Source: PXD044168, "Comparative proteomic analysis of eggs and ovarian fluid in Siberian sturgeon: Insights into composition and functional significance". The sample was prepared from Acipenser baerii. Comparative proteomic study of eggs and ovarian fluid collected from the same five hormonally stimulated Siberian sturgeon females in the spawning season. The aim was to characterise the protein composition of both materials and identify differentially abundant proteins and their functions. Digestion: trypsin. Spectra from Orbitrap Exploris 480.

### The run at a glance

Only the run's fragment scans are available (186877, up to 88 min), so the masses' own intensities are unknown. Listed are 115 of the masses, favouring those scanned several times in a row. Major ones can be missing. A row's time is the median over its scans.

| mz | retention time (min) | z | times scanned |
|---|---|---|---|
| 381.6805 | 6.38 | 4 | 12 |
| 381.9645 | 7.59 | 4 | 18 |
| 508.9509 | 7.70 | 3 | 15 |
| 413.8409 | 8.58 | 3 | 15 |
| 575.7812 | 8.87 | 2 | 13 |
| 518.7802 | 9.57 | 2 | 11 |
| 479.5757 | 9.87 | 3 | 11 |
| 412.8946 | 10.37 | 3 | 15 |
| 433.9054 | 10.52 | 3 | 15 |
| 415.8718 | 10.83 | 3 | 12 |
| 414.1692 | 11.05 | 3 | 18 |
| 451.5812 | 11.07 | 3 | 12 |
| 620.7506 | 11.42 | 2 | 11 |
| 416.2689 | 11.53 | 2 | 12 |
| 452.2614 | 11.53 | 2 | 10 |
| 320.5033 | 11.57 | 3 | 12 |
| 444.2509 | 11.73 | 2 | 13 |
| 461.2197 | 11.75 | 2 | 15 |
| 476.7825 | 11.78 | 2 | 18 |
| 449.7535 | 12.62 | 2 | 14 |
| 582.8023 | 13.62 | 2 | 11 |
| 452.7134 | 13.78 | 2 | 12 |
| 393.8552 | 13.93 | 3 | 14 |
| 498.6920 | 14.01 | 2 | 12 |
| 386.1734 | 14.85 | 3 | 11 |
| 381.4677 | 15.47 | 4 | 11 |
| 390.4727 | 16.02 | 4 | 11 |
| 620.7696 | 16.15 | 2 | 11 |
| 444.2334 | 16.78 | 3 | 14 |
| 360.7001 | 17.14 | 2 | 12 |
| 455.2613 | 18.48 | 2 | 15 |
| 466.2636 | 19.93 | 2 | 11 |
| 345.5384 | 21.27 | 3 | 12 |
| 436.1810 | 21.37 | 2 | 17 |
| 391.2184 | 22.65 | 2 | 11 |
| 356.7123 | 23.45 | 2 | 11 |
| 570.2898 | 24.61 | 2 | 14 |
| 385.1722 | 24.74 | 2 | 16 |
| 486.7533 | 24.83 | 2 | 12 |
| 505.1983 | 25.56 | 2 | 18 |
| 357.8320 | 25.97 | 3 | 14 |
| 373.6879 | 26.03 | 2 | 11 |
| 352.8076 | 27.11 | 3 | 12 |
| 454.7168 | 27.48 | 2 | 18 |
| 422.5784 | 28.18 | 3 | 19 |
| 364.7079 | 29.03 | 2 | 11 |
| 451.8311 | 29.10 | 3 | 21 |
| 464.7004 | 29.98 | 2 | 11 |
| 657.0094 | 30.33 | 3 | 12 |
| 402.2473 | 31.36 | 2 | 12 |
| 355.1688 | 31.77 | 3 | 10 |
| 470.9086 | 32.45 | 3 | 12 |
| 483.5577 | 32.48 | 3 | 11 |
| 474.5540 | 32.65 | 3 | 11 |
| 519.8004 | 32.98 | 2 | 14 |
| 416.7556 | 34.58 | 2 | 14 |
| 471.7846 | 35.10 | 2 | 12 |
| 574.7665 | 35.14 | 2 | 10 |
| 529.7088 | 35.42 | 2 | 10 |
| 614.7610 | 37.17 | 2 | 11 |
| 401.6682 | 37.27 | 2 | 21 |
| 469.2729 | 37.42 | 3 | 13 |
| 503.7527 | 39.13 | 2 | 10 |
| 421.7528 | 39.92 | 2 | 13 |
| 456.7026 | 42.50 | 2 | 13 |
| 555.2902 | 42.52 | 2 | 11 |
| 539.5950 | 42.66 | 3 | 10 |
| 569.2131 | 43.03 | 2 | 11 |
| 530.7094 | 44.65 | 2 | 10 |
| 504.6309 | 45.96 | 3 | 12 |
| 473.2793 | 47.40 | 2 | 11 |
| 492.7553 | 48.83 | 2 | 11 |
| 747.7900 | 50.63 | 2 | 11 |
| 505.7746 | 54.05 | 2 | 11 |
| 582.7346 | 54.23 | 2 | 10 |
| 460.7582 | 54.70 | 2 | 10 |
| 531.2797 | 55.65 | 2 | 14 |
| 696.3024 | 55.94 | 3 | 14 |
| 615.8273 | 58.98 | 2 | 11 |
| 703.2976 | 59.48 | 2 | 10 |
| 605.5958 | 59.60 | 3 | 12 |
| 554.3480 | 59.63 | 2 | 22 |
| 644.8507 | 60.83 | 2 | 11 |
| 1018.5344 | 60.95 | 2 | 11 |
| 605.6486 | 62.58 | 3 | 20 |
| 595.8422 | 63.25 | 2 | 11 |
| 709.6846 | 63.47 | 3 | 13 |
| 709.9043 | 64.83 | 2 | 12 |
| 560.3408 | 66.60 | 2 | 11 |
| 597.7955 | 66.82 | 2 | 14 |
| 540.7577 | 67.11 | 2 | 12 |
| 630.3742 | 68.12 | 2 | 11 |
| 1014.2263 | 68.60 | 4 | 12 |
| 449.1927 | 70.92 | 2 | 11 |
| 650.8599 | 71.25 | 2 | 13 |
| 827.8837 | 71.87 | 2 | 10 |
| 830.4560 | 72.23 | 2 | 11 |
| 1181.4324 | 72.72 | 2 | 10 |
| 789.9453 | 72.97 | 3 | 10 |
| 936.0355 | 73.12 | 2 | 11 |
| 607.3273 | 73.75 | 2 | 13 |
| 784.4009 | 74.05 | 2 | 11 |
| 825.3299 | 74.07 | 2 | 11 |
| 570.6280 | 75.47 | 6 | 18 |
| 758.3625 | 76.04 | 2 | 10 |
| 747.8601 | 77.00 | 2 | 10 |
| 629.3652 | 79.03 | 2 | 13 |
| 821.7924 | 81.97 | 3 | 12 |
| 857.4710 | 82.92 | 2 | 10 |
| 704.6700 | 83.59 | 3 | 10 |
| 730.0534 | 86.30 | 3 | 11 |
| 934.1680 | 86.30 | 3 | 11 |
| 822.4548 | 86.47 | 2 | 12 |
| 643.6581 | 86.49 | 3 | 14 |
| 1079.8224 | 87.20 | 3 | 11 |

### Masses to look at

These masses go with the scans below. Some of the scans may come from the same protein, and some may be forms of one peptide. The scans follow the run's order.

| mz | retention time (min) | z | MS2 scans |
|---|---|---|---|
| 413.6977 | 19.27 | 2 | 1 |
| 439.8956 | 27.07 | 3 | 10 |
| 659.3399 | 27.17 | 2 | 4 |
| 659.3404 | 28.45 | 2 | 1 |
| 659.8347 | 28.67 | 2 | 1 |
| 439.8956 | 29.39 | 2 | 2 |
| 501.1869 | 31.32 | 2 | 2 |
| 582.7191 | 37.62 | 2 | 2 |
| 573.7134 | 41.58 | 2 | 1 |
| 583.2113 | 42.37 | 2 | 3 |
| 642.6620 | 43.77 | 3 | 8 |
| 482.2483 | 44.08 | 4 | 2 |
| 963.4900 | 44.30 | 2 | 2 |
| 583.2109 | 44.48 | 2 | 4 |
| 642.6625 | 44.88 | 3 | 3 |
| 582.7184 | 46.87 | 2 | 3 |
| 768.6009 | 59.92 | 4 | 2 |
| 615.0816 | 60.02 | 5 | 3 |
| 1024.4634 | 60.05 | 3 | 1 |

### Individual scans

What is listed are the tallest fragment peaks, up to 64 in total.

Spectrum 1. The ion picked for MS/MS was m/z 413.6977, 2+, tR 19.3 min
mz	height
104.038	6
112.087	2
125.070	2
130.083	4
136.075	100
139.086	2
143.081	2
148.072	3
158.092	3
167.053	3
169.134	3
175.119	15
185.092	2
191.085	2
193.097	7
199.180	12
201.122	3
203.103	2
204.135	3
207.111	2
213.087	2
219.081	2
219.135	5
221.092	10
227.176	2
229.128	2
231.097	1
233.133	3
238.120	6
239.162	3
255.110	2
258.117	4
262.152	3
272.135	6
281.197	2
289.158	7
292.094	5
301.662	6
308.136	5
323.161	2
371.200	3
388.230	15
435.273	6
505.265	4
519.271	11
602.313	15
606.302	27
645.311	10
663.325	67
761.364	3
Peak labels: y1 at 175.119, y2 at 289.158, y3 at 388.230, y4 at 519.271, y5 at 606.302, y6 at 663.325, b2 at 221.092, y1-NH3 at 158.092, y2-NH3 at 272.135, y3-NH3 at 371.200, y6-H2O at 645.311, y6-H2O++ at 323.161, a2 at 193.097, SM-CO internal at 191.085, SM internal at 219.081, Imm-R-NH3 at 112.087, Imm-Y at 136.075
Top hit: YGSMVNR
Probability: 99%

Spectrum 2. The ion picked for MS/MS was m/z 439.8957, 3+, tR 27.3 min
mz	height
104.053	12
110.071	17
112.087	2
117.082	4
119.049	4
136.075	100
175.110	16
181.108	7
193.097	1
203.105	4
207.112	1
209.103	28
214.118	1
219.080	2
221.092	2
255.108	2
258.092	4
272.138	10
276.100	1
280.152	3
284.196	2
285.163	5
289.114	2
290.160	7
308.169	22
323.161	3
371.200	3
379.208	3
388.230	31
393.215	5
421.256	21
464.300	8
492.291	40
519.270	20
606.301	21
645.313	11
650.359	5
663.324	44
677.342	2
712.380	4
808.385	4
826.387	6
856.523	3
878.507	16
Compared with scan 1, the neutral mass is about 491.28 Da heavier. Recurring here: scan 1's y3, y4, y5 and y6. Moved by the same mass: that scan's b2 to 712.380 (b7 here).
Peak labels: y3 at 388.230, y4 at 519.270, y5 at 606.301, y6 at 663.324, y7 at 826.387, b2 at 209.103, b3 at 308.169, b4 at 421.256, b5 at 492.291, b7 at 712.380, y2-NH3 at 272.138, y3-NH3 at 371.200, y6-H2O at 645.313, y6-H2O++ at 323.161, y7-H2O at 808.385, b3-H2O at 290.160, a2 at 181.108, a5 at 464.300, YG-CO internal at 193.097, VN internal at 214.118, SM internal at 219.080, YG internal at 221.092, GSM-H2O internal at 258.092, GSM internal at 276.100, AVL internal at 284.196, Imm-M at 104.053, Imm-H at 110.071, Imm-R-NH3 at 112.087, Imm-Y at 136.075
Top hit: HAVLAYGSMVNR
Probability: 99%

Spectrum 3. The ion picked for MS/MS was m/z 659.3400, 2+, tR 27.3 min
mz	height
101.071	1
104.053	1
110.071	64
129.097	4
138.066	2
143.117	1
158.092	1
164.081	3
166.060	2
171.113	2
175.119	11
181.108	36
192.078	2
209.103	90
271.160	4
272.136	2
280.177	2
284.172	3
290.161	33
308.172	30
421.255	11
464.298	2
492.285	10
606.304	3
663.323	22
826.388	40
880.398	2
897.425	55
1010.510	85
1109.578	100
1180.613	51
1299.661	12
The same neutral mass as scan 2, in a different charge state and at about the same time. Recurring here: scan 2's b2, b3, b4, y5, y6 and y7.
Peak labels: y1 at 175.119, y5 at 606.304, y6 at 663.323, y7 at 826.388, y8 at 897.425, y9 at 1010.510, y10 at 1109.578, y11 at 1180.613, b2 at 209.103, b3 at 308.172, b4 at 421.255, y1-NH3 at 158.092, y2-NH3 at 272.136, y8-NH3 at 880.398, b3-H2O at 290.161, a2 at 181.108, a3 at 280.177, AV-CO internal at 143.117, AV internal at 171.113, Imm-M at 104.053, Imm-H at 110.071
Top hit: HAVLAYGSMVNR
Probability: 99%

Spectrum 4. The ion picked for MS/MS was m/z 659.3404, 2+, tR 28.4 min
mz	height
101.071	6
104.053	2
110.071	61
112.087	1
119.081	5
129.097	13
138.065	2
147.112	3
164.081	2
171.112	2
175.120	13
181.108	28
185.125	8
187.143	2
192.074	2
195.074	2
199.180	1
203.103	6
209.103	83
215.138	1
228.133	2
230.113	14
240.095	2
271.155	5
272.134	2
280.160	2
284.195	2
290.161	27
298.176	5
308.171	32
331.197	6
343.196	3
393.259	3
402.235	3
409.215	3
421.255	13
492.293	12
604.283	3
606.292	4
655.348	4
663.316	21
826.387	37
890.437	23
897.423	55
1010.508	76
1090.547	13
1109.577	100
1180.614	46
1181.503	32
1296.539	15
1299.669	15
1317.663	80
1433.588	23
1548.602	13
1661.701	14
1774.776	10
The same precursor as scan 3. Shared peaks include that scan's b3, b4, y1, y7, y8, y9, y10 and y11.
Peak labels: y1 at 175.120, y7 at 826.387, y8 at 897.423, y9 at 1010.508, y10 at 1109.577, y11 at 1180.614, b2 at 209.103, b3 at 308.171, b4 at 421.255, b5 at 492.293, y2-NH3 at 272.134, b3-H2O at 290.161, a2 at 181.108, a4 at 393.259, AV internal at 171.112, AVL internal at 284.195, Imm-M at 104.053, Imm-H at 110.071, Imm-R-NH3 at 112.087
Top hit: HAVLAYGSMVNR
Probability: 99%

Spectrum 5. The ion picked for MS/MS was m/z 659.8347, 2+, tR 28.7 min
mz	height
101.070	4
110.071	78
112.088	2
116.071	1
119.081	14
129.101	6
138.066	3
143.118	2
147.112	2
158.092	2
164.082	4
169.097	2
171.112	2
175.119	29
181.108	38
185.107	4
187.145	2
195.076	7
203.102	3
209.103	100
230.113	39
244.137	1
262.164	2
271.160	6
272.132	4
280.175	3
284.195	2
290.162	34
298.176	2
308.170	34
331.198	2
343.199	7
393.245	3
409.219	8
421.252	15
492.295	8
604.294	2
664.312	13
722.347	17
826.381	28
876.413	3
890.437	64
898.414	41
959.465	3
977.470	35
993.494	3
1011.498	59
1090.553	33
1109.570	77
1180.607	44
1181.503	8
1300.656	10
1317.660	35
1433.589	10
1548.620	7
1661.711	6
Relative to scan 4, this peptide measures about 0.99 Da heavier. Shared peaks include that scan's b2, b3, b4, b5 and y1. Shifted by that mass: that scan's y8 to 898.414, y9 to 1011.498.
Peak labels: y1 at 175.119, y6 at 664.312, y8 at 898.414, y9 at 1011.498, b2 at 209.103, b3 at 308.170, b4 at 421.252, b5 at 492.295, y1-NH3 at 158.092, y9-H2O at 993.494, b3-H2O at 290.162, a2 at 181.108, a3 at 280.175, AV-CO internal at 143.118, AV internal at 171.112, Imm-H at 110.071, Imm-R-NH3 at 112.088
Top hit: HAVLAYGSMVN[+0.9840]R
Probability: 50%

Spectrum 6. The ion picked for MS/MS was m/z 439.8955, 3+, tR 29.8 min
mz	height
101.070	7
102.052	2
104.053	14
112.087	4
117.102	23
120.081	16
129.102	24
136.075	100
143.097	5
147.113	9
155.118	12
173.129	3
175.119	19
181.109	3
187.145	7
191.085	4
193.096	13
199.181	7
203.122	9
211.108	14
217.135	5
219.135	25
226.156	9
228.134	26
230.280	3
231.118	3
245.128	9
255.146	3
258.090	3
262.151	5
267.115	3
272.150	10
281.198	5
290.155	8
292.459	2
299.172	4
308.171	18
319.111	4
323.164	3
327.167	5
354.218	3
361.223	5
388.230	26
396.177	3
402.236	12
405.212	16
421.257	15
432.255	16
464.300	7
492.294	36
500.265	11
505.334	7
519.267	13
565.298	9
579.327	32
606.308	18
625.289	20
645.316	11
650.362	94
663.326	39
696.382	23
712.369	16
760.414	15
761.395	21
The same precursor as scan 2, but 2 min later. Shared peaks include that scan's b3, b4, b5, b7, y3, y4, y5 and y6.
Peak labels: y1 at 175.119, y3 at 388.230, y4 at 519.267, y5 at 606.308, y6 at 663.326, b3 at 308.171, b4 at 421.257, b5 at 492.294, b7 at 712.369, y6-H2O at 645.316, y6-H2O++ at 323.164, a2 at 181.109, a5 at 464.300, LAYG internal at 405.212, Imm-M at 104.053, Imm-R-NH3 at 112.087, Imm-Y at 136.075
Top hit: HAVLAYGSMVNR
Probability: 99%
Probable co-eluting peptide: VQAFAVSR/2 at m/z 439.25, with b2 at 228.134, y2 at 262.151, b3 at 299.172, y4 at 432.255, y5 at 579.327, y6 at 650.362

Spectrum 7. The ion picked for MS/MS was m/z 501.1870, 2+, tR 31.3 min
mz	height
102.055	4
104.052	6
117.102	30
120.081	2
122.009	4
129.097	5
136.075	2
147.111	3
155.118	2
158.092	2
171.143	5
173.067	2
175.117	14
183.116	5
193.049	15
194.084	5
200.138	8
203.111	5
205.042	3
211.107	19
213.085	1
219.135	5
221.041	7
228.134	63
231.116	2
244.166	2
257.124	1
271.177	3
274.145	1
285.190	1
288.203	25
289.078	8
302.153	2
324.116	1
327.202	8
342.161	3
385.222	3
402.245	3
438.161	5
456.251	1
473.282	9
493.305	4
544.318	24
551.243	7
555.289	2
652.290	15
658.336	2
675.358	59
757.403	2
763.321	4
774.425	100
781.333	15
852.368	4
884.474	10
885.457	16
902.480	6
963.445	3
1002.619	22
Peak labels: y1 at 175.117, y2 at 324.116, y3 at 438.161, y4 at 551.243, y5 at 652.290, y6 at 781.333, y7 at 852.368, b2 at 221.041, y1-NH3 at 158.092, y6-H2O at 763.321, a1 at 122.009, a2 at 193.049, Imm-E at 102.055
Top hit: C[+45.9877]AETLNC[+45.9877]R
Probability: 99%

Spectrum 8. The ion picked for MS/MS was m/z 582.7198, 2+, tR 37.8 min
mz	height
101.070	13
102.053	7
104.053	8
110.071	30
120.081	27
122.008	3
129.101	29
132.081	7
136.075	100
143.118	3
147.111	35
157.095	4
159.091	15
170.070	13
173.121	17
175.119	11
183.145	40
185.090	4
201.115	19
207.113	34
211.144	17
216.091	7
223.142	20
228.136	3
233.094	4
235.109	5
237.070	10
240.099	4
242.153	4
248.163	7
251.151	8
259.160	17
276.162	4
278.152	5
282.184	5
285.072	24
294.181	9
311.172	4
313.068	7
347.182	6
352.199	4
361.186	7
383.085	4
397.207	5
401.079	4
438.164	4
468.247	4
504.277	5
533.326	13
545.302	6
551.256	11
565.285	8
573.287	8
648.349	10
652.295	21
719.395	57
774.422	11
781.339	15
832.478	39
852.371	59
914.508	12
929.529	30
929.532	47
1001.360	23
Compared with scan 7, this peptide measures about 163.07 Da heavier. Recurring here: scan 7's y1, y3, y5, y6 and y7.
Peak labels: y1 at 175.119, y3 at 438.164, y5 at 652.295, y6 at 781.339, y7 at 852.371, y8 at 1001.360, b2 at 313.068, a2 at 285.072, Imm-Y at 136.075
Top hit: YC[+45.9877]AETLNC[+45.9877]R
Probability: 99%
Probable co-eluting peptide: AYPLADATLTK/2 at m/z 582.32, with y1 at 147.111, b2 at 235.109, y2 at 248.163, y5 at 533.326, y7 at 719.395, y8 at 832.478, y9 at 929.532

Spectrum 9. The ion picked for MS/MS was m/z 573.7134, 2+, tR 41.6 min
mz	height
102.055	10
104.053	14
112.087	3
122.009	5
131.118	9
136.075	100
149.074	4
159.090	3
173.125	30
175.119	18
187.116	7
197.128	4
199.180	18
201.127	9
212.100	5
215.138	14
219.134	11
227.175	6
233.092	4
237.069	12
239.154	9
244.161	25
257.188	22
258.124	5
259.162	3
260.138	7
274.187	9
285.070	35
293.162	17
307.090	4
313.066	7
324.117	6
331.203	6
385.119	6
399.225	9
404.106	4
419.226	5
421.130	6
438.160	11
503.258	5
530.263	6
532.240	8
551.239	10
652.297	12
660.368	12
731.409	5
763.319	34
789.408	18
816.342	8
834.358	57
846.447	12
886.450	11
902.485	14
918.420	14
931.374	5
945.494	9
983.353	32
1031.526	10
Against scan 8, this peptide measures about 18.01 Da lighter. Shared peaks include that scan's b2, y1, y3 and y5. Shifted by that mass: that scan's y6 to 763.319, y7 to 834.358, y8 to 983.353.
Peak labels: y1 at 175.119, y2 at 324.117, y3 at 438.160, y4 at 551.239, y5 at 652.297, y6 at 763.319, y7 at 834.358, y8 at 983.353, b2 at 313.066, y2-NH3 at 307.090, y3-NH3 at 421.130, y7-H2O at 816.342, a2 at 285.070, TL-H2O internal at 197.128, TL internal at 215.138, Imm-R-NH3 at 112.087, Imm-Y at 136.075
Top hit: YC[+45.9877]AE[-18.0106]TLNC[+45.9877]R
Probability: 80%
Other contenders: YC[+45.9877]AET[-18.0106]LNC[+45.9877]R (5%)
Too few site-determining ions to place the modification firmly.

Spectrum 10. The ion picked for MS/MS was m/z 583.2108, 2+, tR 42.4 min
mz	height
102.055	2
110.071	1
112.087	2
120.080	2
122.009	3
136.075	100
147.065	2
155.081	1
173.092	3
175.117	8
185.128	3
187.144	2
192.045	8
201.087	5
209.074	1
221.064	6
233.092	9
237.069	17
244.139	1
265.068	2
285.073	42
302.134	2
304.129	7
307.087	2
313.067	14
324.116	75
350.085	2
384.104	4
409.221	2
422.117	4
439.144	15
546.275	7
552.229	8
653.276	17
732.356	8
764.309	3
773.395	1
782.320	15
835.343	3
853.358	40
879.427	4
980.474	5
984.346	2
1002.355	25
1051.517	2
Relative to scan 8, the neutral mass is about 0.98 Da heavier. The peaks in common include that scan's b2 and y1. Moved by the same mass: that scan's y3 to 439.144, y5 to 653.276, y6 to 782.320, y7 to 853.358, y8 to 1002.355.
Peak labels: y1 at 175.117, y2 at 324.116, y3 at 439.144, y4 at 552.229, y5 at 653.276, y6 at 782.320, y7 at 853.358, y8 at 1002.355, b2 at 313.067, b3 at 384.104, y2-NH3 at 307.087, y3-NH3 at 422.117, y6-H2O at 764.309, y7-H2O at 835.343, y8-H2O at 984.346, a2 at 285.073, AE-CO internal at 173.092, AE internal at 201.087, AET internal at 302.134, C[+45.9877]AE internal at 350.085, Imm-E at 102.055, Imm-R-NH3 at 112.087, Imm-Y at 136.075
Top hit: YC[+45.9877]AETLN[+0.9840]C[+45.9877]R
Probability: 99%

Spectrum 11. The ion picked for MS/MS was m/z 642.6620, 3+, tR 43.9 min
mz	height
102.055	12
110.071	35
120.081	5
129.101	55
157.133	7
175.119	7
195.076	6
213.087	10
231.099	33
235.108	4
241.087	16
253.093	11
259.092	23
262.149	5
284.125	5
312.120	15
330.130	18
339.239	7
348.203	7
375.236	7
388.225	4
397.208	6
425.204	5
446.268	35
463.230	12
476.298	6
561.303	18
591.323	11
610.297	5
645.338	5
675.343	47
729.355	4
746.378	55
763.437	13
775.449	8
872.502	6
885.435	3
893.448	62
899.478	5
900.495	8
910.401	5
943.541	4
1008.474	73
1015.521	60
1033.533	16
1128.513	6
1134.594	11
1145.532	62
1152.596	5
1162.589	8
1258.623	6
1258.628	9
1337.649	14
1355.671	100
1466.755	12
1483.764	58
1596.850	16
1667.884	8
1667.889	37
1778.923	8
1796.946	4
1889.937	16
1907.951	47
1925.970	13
Peak labels: y1 at 175.119, y2 at 262.149, y3 at 375.236, y4 at 446.268, y5 at 561.303, y6 at 675.343, y7 at 746.378, y8 at 893.448, y9 at 1008.474, y10 at 1145.532, y11 at 1258.623, y12 at 1355.671, y13 at 1483.764, y14 at 1596.850, y15 at 1667.884, b2 at 259.092, b3 at 330.130, b9 at 1033.533, y7-NH3 at 729.355, y10-NH3 at 1128.513, y12-H2O at 1337.649, y16-H2O at 1778.923, b3-H2O at 312.120, b4-H2O at 425.204, b7-H2O at 763.437, b8-H2O at 900.495, b9-H2O at 1015.521, b10-H2O at 1162.589, a1 at 102.055, a2 at 231.099, precursor at 1925.970, HD internal at 253.093, LKP internal at 339.239, PLH internal at 348.203, PLHD internal at 463.230, KPLH internal at 476.298, PLHDF internal at 610.297, Imm-H at 110.071, Imm-F at 120.081
Top hit: EEALKPLHDFANDAISR
Probability: 99%

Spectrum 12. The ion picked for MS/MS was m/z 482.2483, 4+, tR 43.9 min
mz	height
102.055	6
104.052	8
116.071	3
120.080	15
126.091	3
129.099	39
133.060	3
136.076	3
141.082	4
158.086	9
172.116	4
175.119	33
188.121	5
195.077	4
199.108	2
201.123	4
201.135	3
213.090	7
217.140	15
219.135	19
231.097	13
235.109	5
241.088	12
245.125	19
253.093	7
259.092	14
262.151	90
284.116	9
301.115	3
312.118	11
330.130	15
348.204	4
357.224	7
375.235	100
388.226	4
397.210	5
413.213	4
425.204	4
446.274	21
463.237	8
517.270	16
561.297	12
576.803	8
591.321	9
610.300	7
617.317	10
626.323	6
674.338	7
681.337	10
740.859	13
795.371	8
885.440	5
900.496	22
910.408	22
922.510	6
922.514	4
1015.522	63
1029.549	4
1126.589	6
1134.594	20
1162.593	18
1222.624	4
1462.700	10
Same neutral mass as scan 11, at another charge and at about the same time. Recurring here: that scan's b2, b3, y1, y2, y3, y4 and y5.
Peak labels: y1 at 175.119, y2 at 262.151, y3 at 375.235, y3++ at 188.121, y4 at 446.274, y5 at 561.297, b2 at 259.092, b3 at 330.130, b9++ at 517.270, b11++ at 626.323, b13++ at 740.859, y2-NH3 at 245.125, y3-H2O at 357.224, b3-H2O at 312.118, b4-H2O at 425.204, b8-H2O at 900.496, b9-H2O at 1015.522, b10-H2O at 1162.593, b11-H2O++ at 617.317, b12-H2O++ at 674.338, b13-H2O at 1462.700, a1 at 102.055, a2 at 231.097, IS internal at 201.123, HD internal at 253.093, AND internal at 301.115, PLH internal at 348.204, PLHDF internal at 610.300, PLHDFA internal at 681.337, Imm-F at 120.080
Top hit: EEALKPLHDFANDAISR
Probability: 99%

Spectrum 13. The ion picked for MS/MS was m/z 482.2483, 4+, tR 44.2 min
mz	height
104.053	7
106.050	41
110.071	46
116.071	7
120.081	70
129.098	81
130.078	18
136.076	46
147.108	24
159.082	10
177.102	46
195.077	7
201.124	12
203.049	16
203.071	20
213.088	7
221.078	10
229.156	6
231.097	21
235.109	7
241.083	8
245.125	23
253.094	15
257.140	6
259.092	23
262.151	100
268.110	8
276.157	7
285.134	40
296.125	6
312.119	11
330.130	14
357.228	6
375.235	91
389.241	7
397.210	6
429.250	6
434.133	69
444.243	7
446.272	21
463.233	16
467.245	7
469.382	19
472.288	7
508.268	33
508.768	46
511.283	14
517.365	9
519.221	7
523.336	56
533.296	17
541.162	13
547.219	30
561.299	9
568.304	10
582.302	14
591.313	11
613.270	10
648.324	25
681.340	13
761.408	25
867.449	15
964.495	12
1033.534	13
Same precursor as scan 12 and at about the same time. Shared peaks include scan 12's b2, b3, y2, y3, y4 and y5.
Peak labels: y2 at 262.151, y3 at 375.235, y4 at 446.272, y5 at 561.299, b2 at 259.092, b3 at 330.130, b9 at 1033.534, y2-NH3 at 245.125, y3-H2O at 357.228, y4-NH3 at 429.250, b2-H2O at 241.083, b3-H2O at 312.119, b9-H2O++ at 508.268, a2 at 231.097, PLHD internal at 463.233, PLHDFA internal at 681.340, Imm-H at 110.071, Imm-F at 120.081
Top hit: EEALKPLHDFANDAISR
Probability: 90%

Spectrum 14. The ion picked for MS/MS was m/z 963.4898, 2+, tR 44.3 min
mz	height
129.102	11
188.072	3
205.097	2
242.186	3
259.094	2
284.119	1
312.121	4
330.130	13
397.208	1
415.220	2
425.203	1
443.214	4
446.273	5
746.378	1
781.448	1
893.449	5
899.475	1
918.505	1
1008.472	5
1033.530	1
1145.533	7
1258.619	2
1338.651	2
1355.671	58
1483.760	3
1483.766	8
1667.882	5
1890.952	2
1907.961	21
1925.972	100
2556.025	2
Same neutral mass as scan 11, in a different charge state and at about the same time. Recurring here: that scan's y7, y8, y9, y10, y11, y12, y13 and y15.
Peak labels: y4 at 446.273, y7 at 746.378, y8 at 893.449, y9 at 1008.472, y10 at 1145.533, y11 at 1258.619, y12 at 1355.671, y13 at 1483.766, y15 at 1667.882, b2 at 259.094, b3 at 330.130, b4 at 443.214, b7 at 781.448, b8 at 918.505, b9 at 1033.530, y12-NH3 at 1338.651, b3-H2O at 312.121, b4-H2O at 425.203, a4 at 415.220, precursor at 1925.972, LK internal at 242.186
Top hit: EEALKPLHDFANDAISR
Probability: 99%

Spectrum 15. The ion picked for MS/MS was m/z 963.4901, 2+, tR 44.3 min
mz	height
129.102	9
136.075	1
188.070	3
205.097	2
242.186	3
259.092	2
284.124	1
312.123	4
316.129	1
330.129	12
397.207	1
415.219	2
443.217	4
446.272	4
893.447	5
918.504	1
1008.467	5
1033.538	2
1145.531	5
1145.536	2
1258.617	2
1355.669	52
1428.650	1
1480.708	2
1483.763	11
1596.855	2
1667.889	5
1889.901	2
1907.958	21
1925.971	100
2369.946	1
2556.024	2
Same precursor as scan 14 and at about the same time. Recurring here: that scan's y4, y8, y9, y10, y11, y12, y13 and y15.
Peak labels: y4 at 446.272, y8 at 893.447, y9 at 1008.467, y10 at 1145.536, y11 at 1258.617, y12 at 1355.669, y13 at 1483.763, y14 at 1596.855, y15 at 1667.889, b2 at 259.092, b3 at 330.129, b4 at 443.217, b8 at 918.504, b9 at 1033.538, b13 at 1480.708, b3-H2O at 312.123, a4 at 415.219, precursor at 1925.971, LK internal at 242.186
Top hit: EEALKPLHDFANDAISR
Probability: 99%

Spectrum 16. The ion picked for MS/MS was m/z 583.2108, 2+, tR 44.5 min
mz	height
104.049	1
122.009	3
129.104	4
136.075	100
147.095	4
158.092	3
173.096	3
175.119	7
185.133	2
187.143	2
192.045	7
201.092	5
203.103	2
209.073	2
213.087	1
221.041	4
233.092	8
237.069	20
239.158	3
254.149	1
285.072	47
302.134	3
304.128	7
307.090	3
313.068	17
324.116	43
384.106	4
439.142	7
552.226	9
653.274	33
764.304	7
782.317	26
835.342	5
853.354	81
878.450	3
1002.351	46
The same precursor as scan 10, but 2 min later. Shared peaks include that scan's y1, y2, y3, y4, y5, y6, y7 and y8.
Peak labels: y1 at 175.119, y2 at 324.116, y3 at 439.142, y4 at 552.226, y5 at 653.274, y6 at 782.317, y7 at 853.354, y8 at 1002.351, b2 at 313.068, b3 at 384.106, y1-NH3 at 158.092, y2-NH3 at 307.090, y6-H2O at 764.304, y7-H2O at 835.342, a2 at 285.072, C[+45.9877]A internal at 221.041, AET internal at 302.134, Imm-Y at 136.075
Top hit: YC[+45.9877]AETLN[+0.9840]C[+45.9877]R
Probability: 99%

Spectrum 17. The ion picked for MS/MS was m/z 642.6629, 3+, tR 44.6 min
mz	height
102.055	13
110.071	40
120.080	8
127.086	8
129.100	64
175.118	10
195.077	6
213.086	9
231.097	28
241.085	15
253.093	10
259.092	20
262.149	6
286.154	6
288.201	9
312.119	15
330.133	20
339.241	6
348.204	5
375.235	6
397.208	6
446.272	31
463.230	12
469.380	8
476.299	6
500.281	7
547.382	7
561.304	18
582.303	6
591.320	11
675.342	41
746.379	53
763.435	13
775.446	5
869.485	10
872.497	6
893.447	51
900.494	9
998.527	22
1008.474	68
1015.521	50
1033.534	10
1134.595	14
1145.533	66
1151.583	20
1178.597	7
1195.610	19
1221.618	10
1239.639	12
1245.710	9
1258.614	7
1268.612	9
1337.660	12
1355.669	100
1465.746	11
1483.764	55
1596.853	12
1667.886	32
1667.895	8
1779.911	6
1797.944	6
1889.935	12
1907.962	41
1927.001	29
The same neutral mass as scan 15, in a different charge state and at about the same time. The peaks in common include that scan's y8, y9, y10, y11, y12, y13, y14 and y15.
Peak labels: y1 at 175.118, y2 at 262.149, y3 at 375.235, y4 at 446.272, y5 at 561.304, y6 at 675.342, y7 at 746.379, y8 at 893.447, y9 at 1008.474, y10 at 1145.533, y11 at 1258.614, y12 at 1355.669, y13 at 1483.764, y14 at 1596.853, y15 at 1667.886, b2 at 259.092, b3 at 330.133, b9 at 1033.534, y12-H2O at 1337.660, y13-H2O at 1465.746, y16-NH3 at 1779.911, b3-H2O at 312.119, b7-H2O at 763.435, b8-H2O at 900.494, b9-H2O at 1015.521, a1 at 102.055, a2 at 231.097, HD internal at 253.093, LKP internal at 339.241, PLH internal at 348.204, PLHD internal at 463.230, KPLH internal at 476.299, Imm-H at 110.071, Imm-F at 120.080
Top hit: EEALKPLHDFANDAISR
Probability: 99%

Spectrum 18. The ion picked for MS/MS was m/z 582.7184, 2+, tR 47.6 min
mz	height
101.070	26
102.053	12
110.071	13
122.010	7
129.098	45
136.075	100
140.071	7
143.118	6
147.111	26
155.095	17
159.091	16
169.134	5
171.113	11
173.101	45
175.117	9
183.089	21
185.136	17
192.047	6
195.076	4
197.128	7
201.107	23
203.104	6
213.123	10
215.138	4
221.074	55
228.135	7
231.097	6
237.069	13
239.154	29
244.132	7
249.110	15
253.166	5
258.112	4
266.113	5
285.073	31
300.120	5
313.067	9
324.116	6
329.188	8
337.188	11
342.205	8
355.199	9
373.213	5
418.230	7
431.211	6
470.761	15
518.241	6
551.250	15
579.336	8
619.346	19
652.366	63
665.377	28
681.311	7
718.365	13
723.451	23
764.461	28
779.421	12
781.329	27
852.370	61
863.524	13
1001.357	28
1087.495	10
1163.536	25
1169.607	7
Same precursor as scan 8, but 10 min later. Shared peaks include scan 8's b2, y1, y6, y7 and y8.
Peak labels: y1 at 175.117, y2 at 324.116, y4 at 551.250, y6 at 781.329, y7 at 852.370, y8 at 1001.357, b2 at 313.067, a2 at 285.073, Imm-Y at 136.075
Top hit: YC[+45.9877]AETLNC[+45.9877]R
Probability: 99%

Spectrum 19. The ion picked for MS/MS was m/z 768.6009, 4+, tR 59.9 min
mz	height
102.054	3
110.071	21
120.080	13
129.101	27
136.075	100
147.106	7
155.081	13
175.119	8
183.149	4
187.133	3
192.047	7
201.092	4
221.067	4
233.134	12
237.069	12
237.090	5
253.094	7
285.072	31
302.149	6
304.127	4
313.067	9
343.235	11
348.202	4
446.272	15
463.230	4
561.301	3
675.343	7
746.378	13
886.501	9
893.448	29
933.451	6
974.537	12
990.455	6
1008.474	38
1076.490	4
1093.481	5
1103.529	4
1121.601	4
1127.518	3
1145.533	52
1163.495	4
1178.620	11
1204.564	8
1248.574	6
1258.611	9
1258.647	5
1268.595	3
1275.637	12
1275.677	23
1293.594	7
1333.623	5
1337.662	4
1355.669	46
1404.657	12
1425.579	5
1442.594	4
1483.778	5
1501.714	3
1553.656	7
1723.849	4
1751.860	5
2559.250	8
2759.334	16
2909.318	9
Compared with scan 17, the neutral mass is about 1145.41 Da heavier. Shared peaks include that scan's y5, y6, y7, y8, y9, y10, y11 and y12.
Peak labels: y1 at 175.119, y4 at 446.272, y5 at 561.301, y6 at 675.343, y7 at 746.378, y8 at 893.448, y9 at 1008.474, y10 at 1145.533, y11 at 1258.611, y12 at 1355.669, y22 at 2559.250, y24 at 2759.334, b2 at 313.067, y9-H2O at 990.455, y10-H2O at 1127.518, y12-H2O at 1337.662, a2 at 285.072, HD internal at 253.094, PLH internal at 348.202, PLHD internal at 463.230, Imm-E at 102.054, Imm-H at 110.071, Imm-F at 120.080, Imm-Y at 136.075
Top hit: YC[+45.9877]AETLNC[+45.9877]REEALKPLHDFANDAISR
Probability: 99%

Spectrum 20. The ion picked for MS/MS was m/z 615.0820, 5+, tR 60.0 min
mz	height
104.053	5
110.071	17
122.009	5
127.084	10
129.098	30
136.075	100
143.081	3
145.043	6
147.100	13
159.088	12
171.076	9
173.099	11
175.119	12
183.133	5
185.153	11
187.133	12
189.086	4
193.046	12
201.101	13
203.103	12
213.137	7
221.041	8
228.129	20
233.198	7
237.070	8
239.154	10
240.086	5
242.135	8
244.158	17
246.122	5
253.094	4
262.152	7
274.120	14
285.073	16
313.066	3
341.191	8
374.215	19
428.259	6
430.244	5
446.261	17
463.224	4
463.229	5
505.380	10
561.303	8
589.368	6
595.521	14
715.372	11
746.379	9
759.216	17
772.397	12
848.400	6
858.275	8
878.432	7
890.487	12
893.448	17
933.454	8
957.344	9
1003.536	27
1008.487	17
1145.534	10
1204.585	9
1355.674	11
Same neutral mass as scan 19, at another charge and at about the same time. The peaks in common include that scan's b2, y1, y5, y7, y8, y9, y10 and y12.
Peak labels: y1 at 175.119, y2 at 262.152, y5 at 561.303, y7 at 746.379, y8 at 893.448, y9 at 1008.487, y10 at 1145.534, y12 at 1355.674, b2 at 313.066, y4-H2O at 428.259, a2 at 285.073, PLHD internal at 463.229, Imm-H at 110.071, Imm-Y at 136.075
Top hit: YC[+45.9877]AETLNC[+45.9877]REEALKPLHDFANDAISR
Probability: 90%

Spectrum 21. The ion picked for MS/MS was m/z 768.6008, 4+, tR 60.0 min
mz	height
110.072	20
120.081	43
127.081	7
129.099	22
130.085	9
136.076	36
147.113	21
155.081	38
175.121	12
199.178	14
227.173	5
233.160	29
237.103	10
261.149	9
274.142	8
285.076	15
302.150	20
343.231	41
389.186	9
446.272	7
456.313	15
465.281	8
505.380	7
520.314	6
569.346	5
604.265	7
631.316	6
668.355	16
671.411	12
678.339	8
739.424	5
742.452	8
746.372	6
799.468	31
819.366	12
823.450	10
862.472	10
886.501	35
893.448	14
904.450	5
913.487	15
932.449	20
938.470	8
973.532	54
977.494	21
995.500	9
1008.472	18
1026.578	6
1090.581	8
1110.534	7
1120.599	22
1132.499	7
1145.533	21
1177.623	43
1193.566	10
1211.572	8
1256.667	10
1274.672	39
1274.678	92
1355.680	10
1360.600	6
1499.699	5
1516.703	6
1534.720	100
Same precursor as scan 19 and at about the same time. Shared peaks include scan 19's y1, y4, y7, y8, y9, y10 and y12.
Peak labels: y1 at 175.121, y4 at 446.272, y7 at 746.372, y8 at 893.448, y9 at 1008.472, y10 at 1145.533, y12 at 1355.680, y12++ at 678.339, a2 at 285.076, Imm-H at 110.072, Imm-F at 120.081, Imm-Y at 136.076
Top hit: YC[+45.9877]AETLNC[+45.9877]REEALKPLHDFANDAISR
Probability: 90%
Probable co-eluting peptide: FLPGFSSGASQLPVK/2 at m/z 767.92, with y1 at 147.113, y6 at 671.411, y8 at 799.468, y9 at 886.501, y10 at 973.532, y11 at 1120.599, y12 at 1177.623, y13 at 1274.672

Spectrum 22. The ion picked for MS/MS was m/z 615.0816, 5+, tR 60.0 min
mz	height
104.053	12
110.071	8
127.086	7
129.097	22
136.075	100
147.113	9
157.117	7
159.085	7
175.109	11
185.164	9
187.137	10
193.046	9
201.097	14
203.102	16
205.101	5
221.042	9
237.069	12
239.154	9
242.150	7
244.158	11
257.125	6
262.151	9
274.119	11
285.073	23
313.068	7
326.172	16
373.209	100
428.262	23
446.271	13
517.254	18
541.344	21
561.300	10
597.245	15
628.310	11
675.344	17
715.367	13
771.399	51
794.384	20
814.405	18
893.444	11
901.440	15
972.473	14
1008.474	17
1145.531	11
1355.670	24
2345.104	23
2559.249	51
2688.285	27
Same precursor as scan 20 and at about the same time. Shared peaks include scan 20's b2, y2, y5, y8, y9, y10 and y12.
Peak labels: y2 at 262.151, y4 at 446.271, y5 at 561.300, y6 at 675.344, y8 at 893.444, y9 at 1008.474, y10 at 1145.531, y12 at 1355.670, y20 at 2345.104, y22 at 2559.249, y23 at 2688.285, b2 at 313.068, y4-H2O at 428.262, a2 at 285.073, C[+45.9877]A-CO internal at 193.046, C[+45.9877]A internal at 221.042, Imm-H at 110.071, Imm-Y at 136.075
Top hit: YC[+45.9877]AETLNC[+45.9877]REEALKPLHDFANDAISR
Probability: 90%

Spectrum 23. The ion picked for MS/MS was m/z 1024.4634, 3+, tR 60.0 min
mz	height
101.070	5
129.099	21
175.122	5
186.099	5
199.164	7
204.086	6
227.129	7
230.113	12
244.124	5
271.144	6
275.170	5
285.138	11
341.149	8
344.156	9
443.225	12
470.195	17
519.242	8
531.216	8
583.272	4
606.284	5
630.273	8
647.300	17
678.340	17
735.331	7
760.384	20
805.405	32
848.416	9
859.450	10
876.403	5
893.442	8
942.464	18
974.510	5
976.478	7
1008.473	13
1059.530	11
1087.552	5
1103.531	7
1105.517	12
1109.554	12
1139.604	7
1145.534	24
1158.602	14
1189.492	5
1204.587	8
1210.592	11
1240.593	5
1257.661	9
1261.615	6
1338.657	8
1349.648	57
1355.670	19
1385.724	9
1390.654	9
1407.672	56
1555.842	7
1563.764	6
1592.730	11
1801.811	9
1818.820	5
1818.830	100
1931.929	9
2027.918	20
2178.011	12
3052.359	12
Same neutral mass as scan 22, at another charge and at about the same time. Recurring here: that scan's y8, y9, y10 and y12.
Peak labels: y8 at 893.442, y9 at 1008.473, y10 at 1145.534, y12 at 1355.670, y12++ at 678.340, y12-NH3 at 1338.657
Top hit: YC[+45.9877]AETLNC[+45.9877]REEALKPLHDFANDAISR
Probability: 60%

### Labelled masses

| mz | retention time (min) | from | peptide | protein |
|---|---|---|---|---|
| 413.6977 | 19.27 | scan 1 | YGSMVNR | Vitellogenin (E1AW13) |
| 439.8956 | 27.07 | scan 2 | HAVLAYGSMVNR | Vitellogenin (E1AW13) |
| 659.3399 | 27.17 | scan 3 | HAVLAYGSMVNR | Vitellogenin (E1AW13) |
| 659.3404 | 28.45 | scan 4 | HAVLAYGSMVNR | Vitellogenin (E1AW13) |
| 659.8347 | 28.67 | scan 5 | HAVLAYGSMVN[+0.9840]R (uncertain) | Vitellogenin (E1AW13), if the peptide is right |
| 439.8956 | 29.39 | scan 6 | HAVLAYGSMVNR | Vitellogenin (E1AW13) |
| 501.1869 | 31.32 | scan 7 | C[+45.9877]AETLNC[+45.9877]R | Vitellogenin (E1AW13) |
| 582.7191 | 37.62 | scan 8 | YC[+45.9877]AETLNC[+45.9877]R | Vitellogenin (E1AW13) |
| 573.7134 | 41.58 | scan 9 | YC[+45.9877]AE[-18.0106]TLNC[+45.9877]R (site uncertain) | Vitellogenin (E1AW13) |
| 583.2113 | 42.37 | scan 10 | YC[+45.9877]AETLN[+0.9840]C[+45.9877]R | Vitellogenin (E1AW13) |
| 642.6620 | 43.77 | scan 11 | EEALKPLHDFANDAISR | Vitellogenin (E1AW13) |
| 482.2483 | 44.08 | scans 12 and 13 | EEALKPLHDFANDAISR | Vitellogenin (E1AW13) |
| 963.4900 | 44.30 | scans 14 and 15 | EEALKPLHDFANDAISR | Vitellogenin (E1AW13) |
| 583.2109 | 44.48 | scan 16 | YC[+45.9877]AETLN[+0.9840]C[+45.9877]R | Vitellogenin (E1AW13) |
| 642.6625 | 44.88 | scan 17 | EEALKPLHDFANDAISR | Vitellogenin (E1AW13) |
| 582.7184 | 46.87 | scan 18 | YC[+45.9877]AETLNC[+45.9877]R | Vitellogenin (E1AW13) |
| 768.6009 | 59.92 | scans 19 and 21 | YC[+45.9877]AETLNC[+45.9877]REEALKPLHDFANDAISR | Vitellogenin (E1AW13) |
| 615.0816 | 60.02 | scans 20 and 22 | YC[+45.9877]AETLNC[+45.9877]REEALKPLHDFANDAISR | Vitellogenin (E1AW13) |
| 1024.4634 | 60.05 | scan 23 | YC[+45.9877]AETLNC[+45.9877]REEALKPLHDFANDAISR (uncertain) | Vitellogenin (E1AW13), if the peptide is right |

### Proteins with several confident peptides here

- Scans 1, 2, 3, 4, 6, 7, 8, 9, 10, 11, 12, 13, 14, 15, 16, 17, 18, 19, 20, 21 and 22: 6 peptides of Vitellogenin (E1AW13, Acipenser baerii). These scans cover residues 419-456 of its 1669 residues. Scans 5 and 23 may belong here too.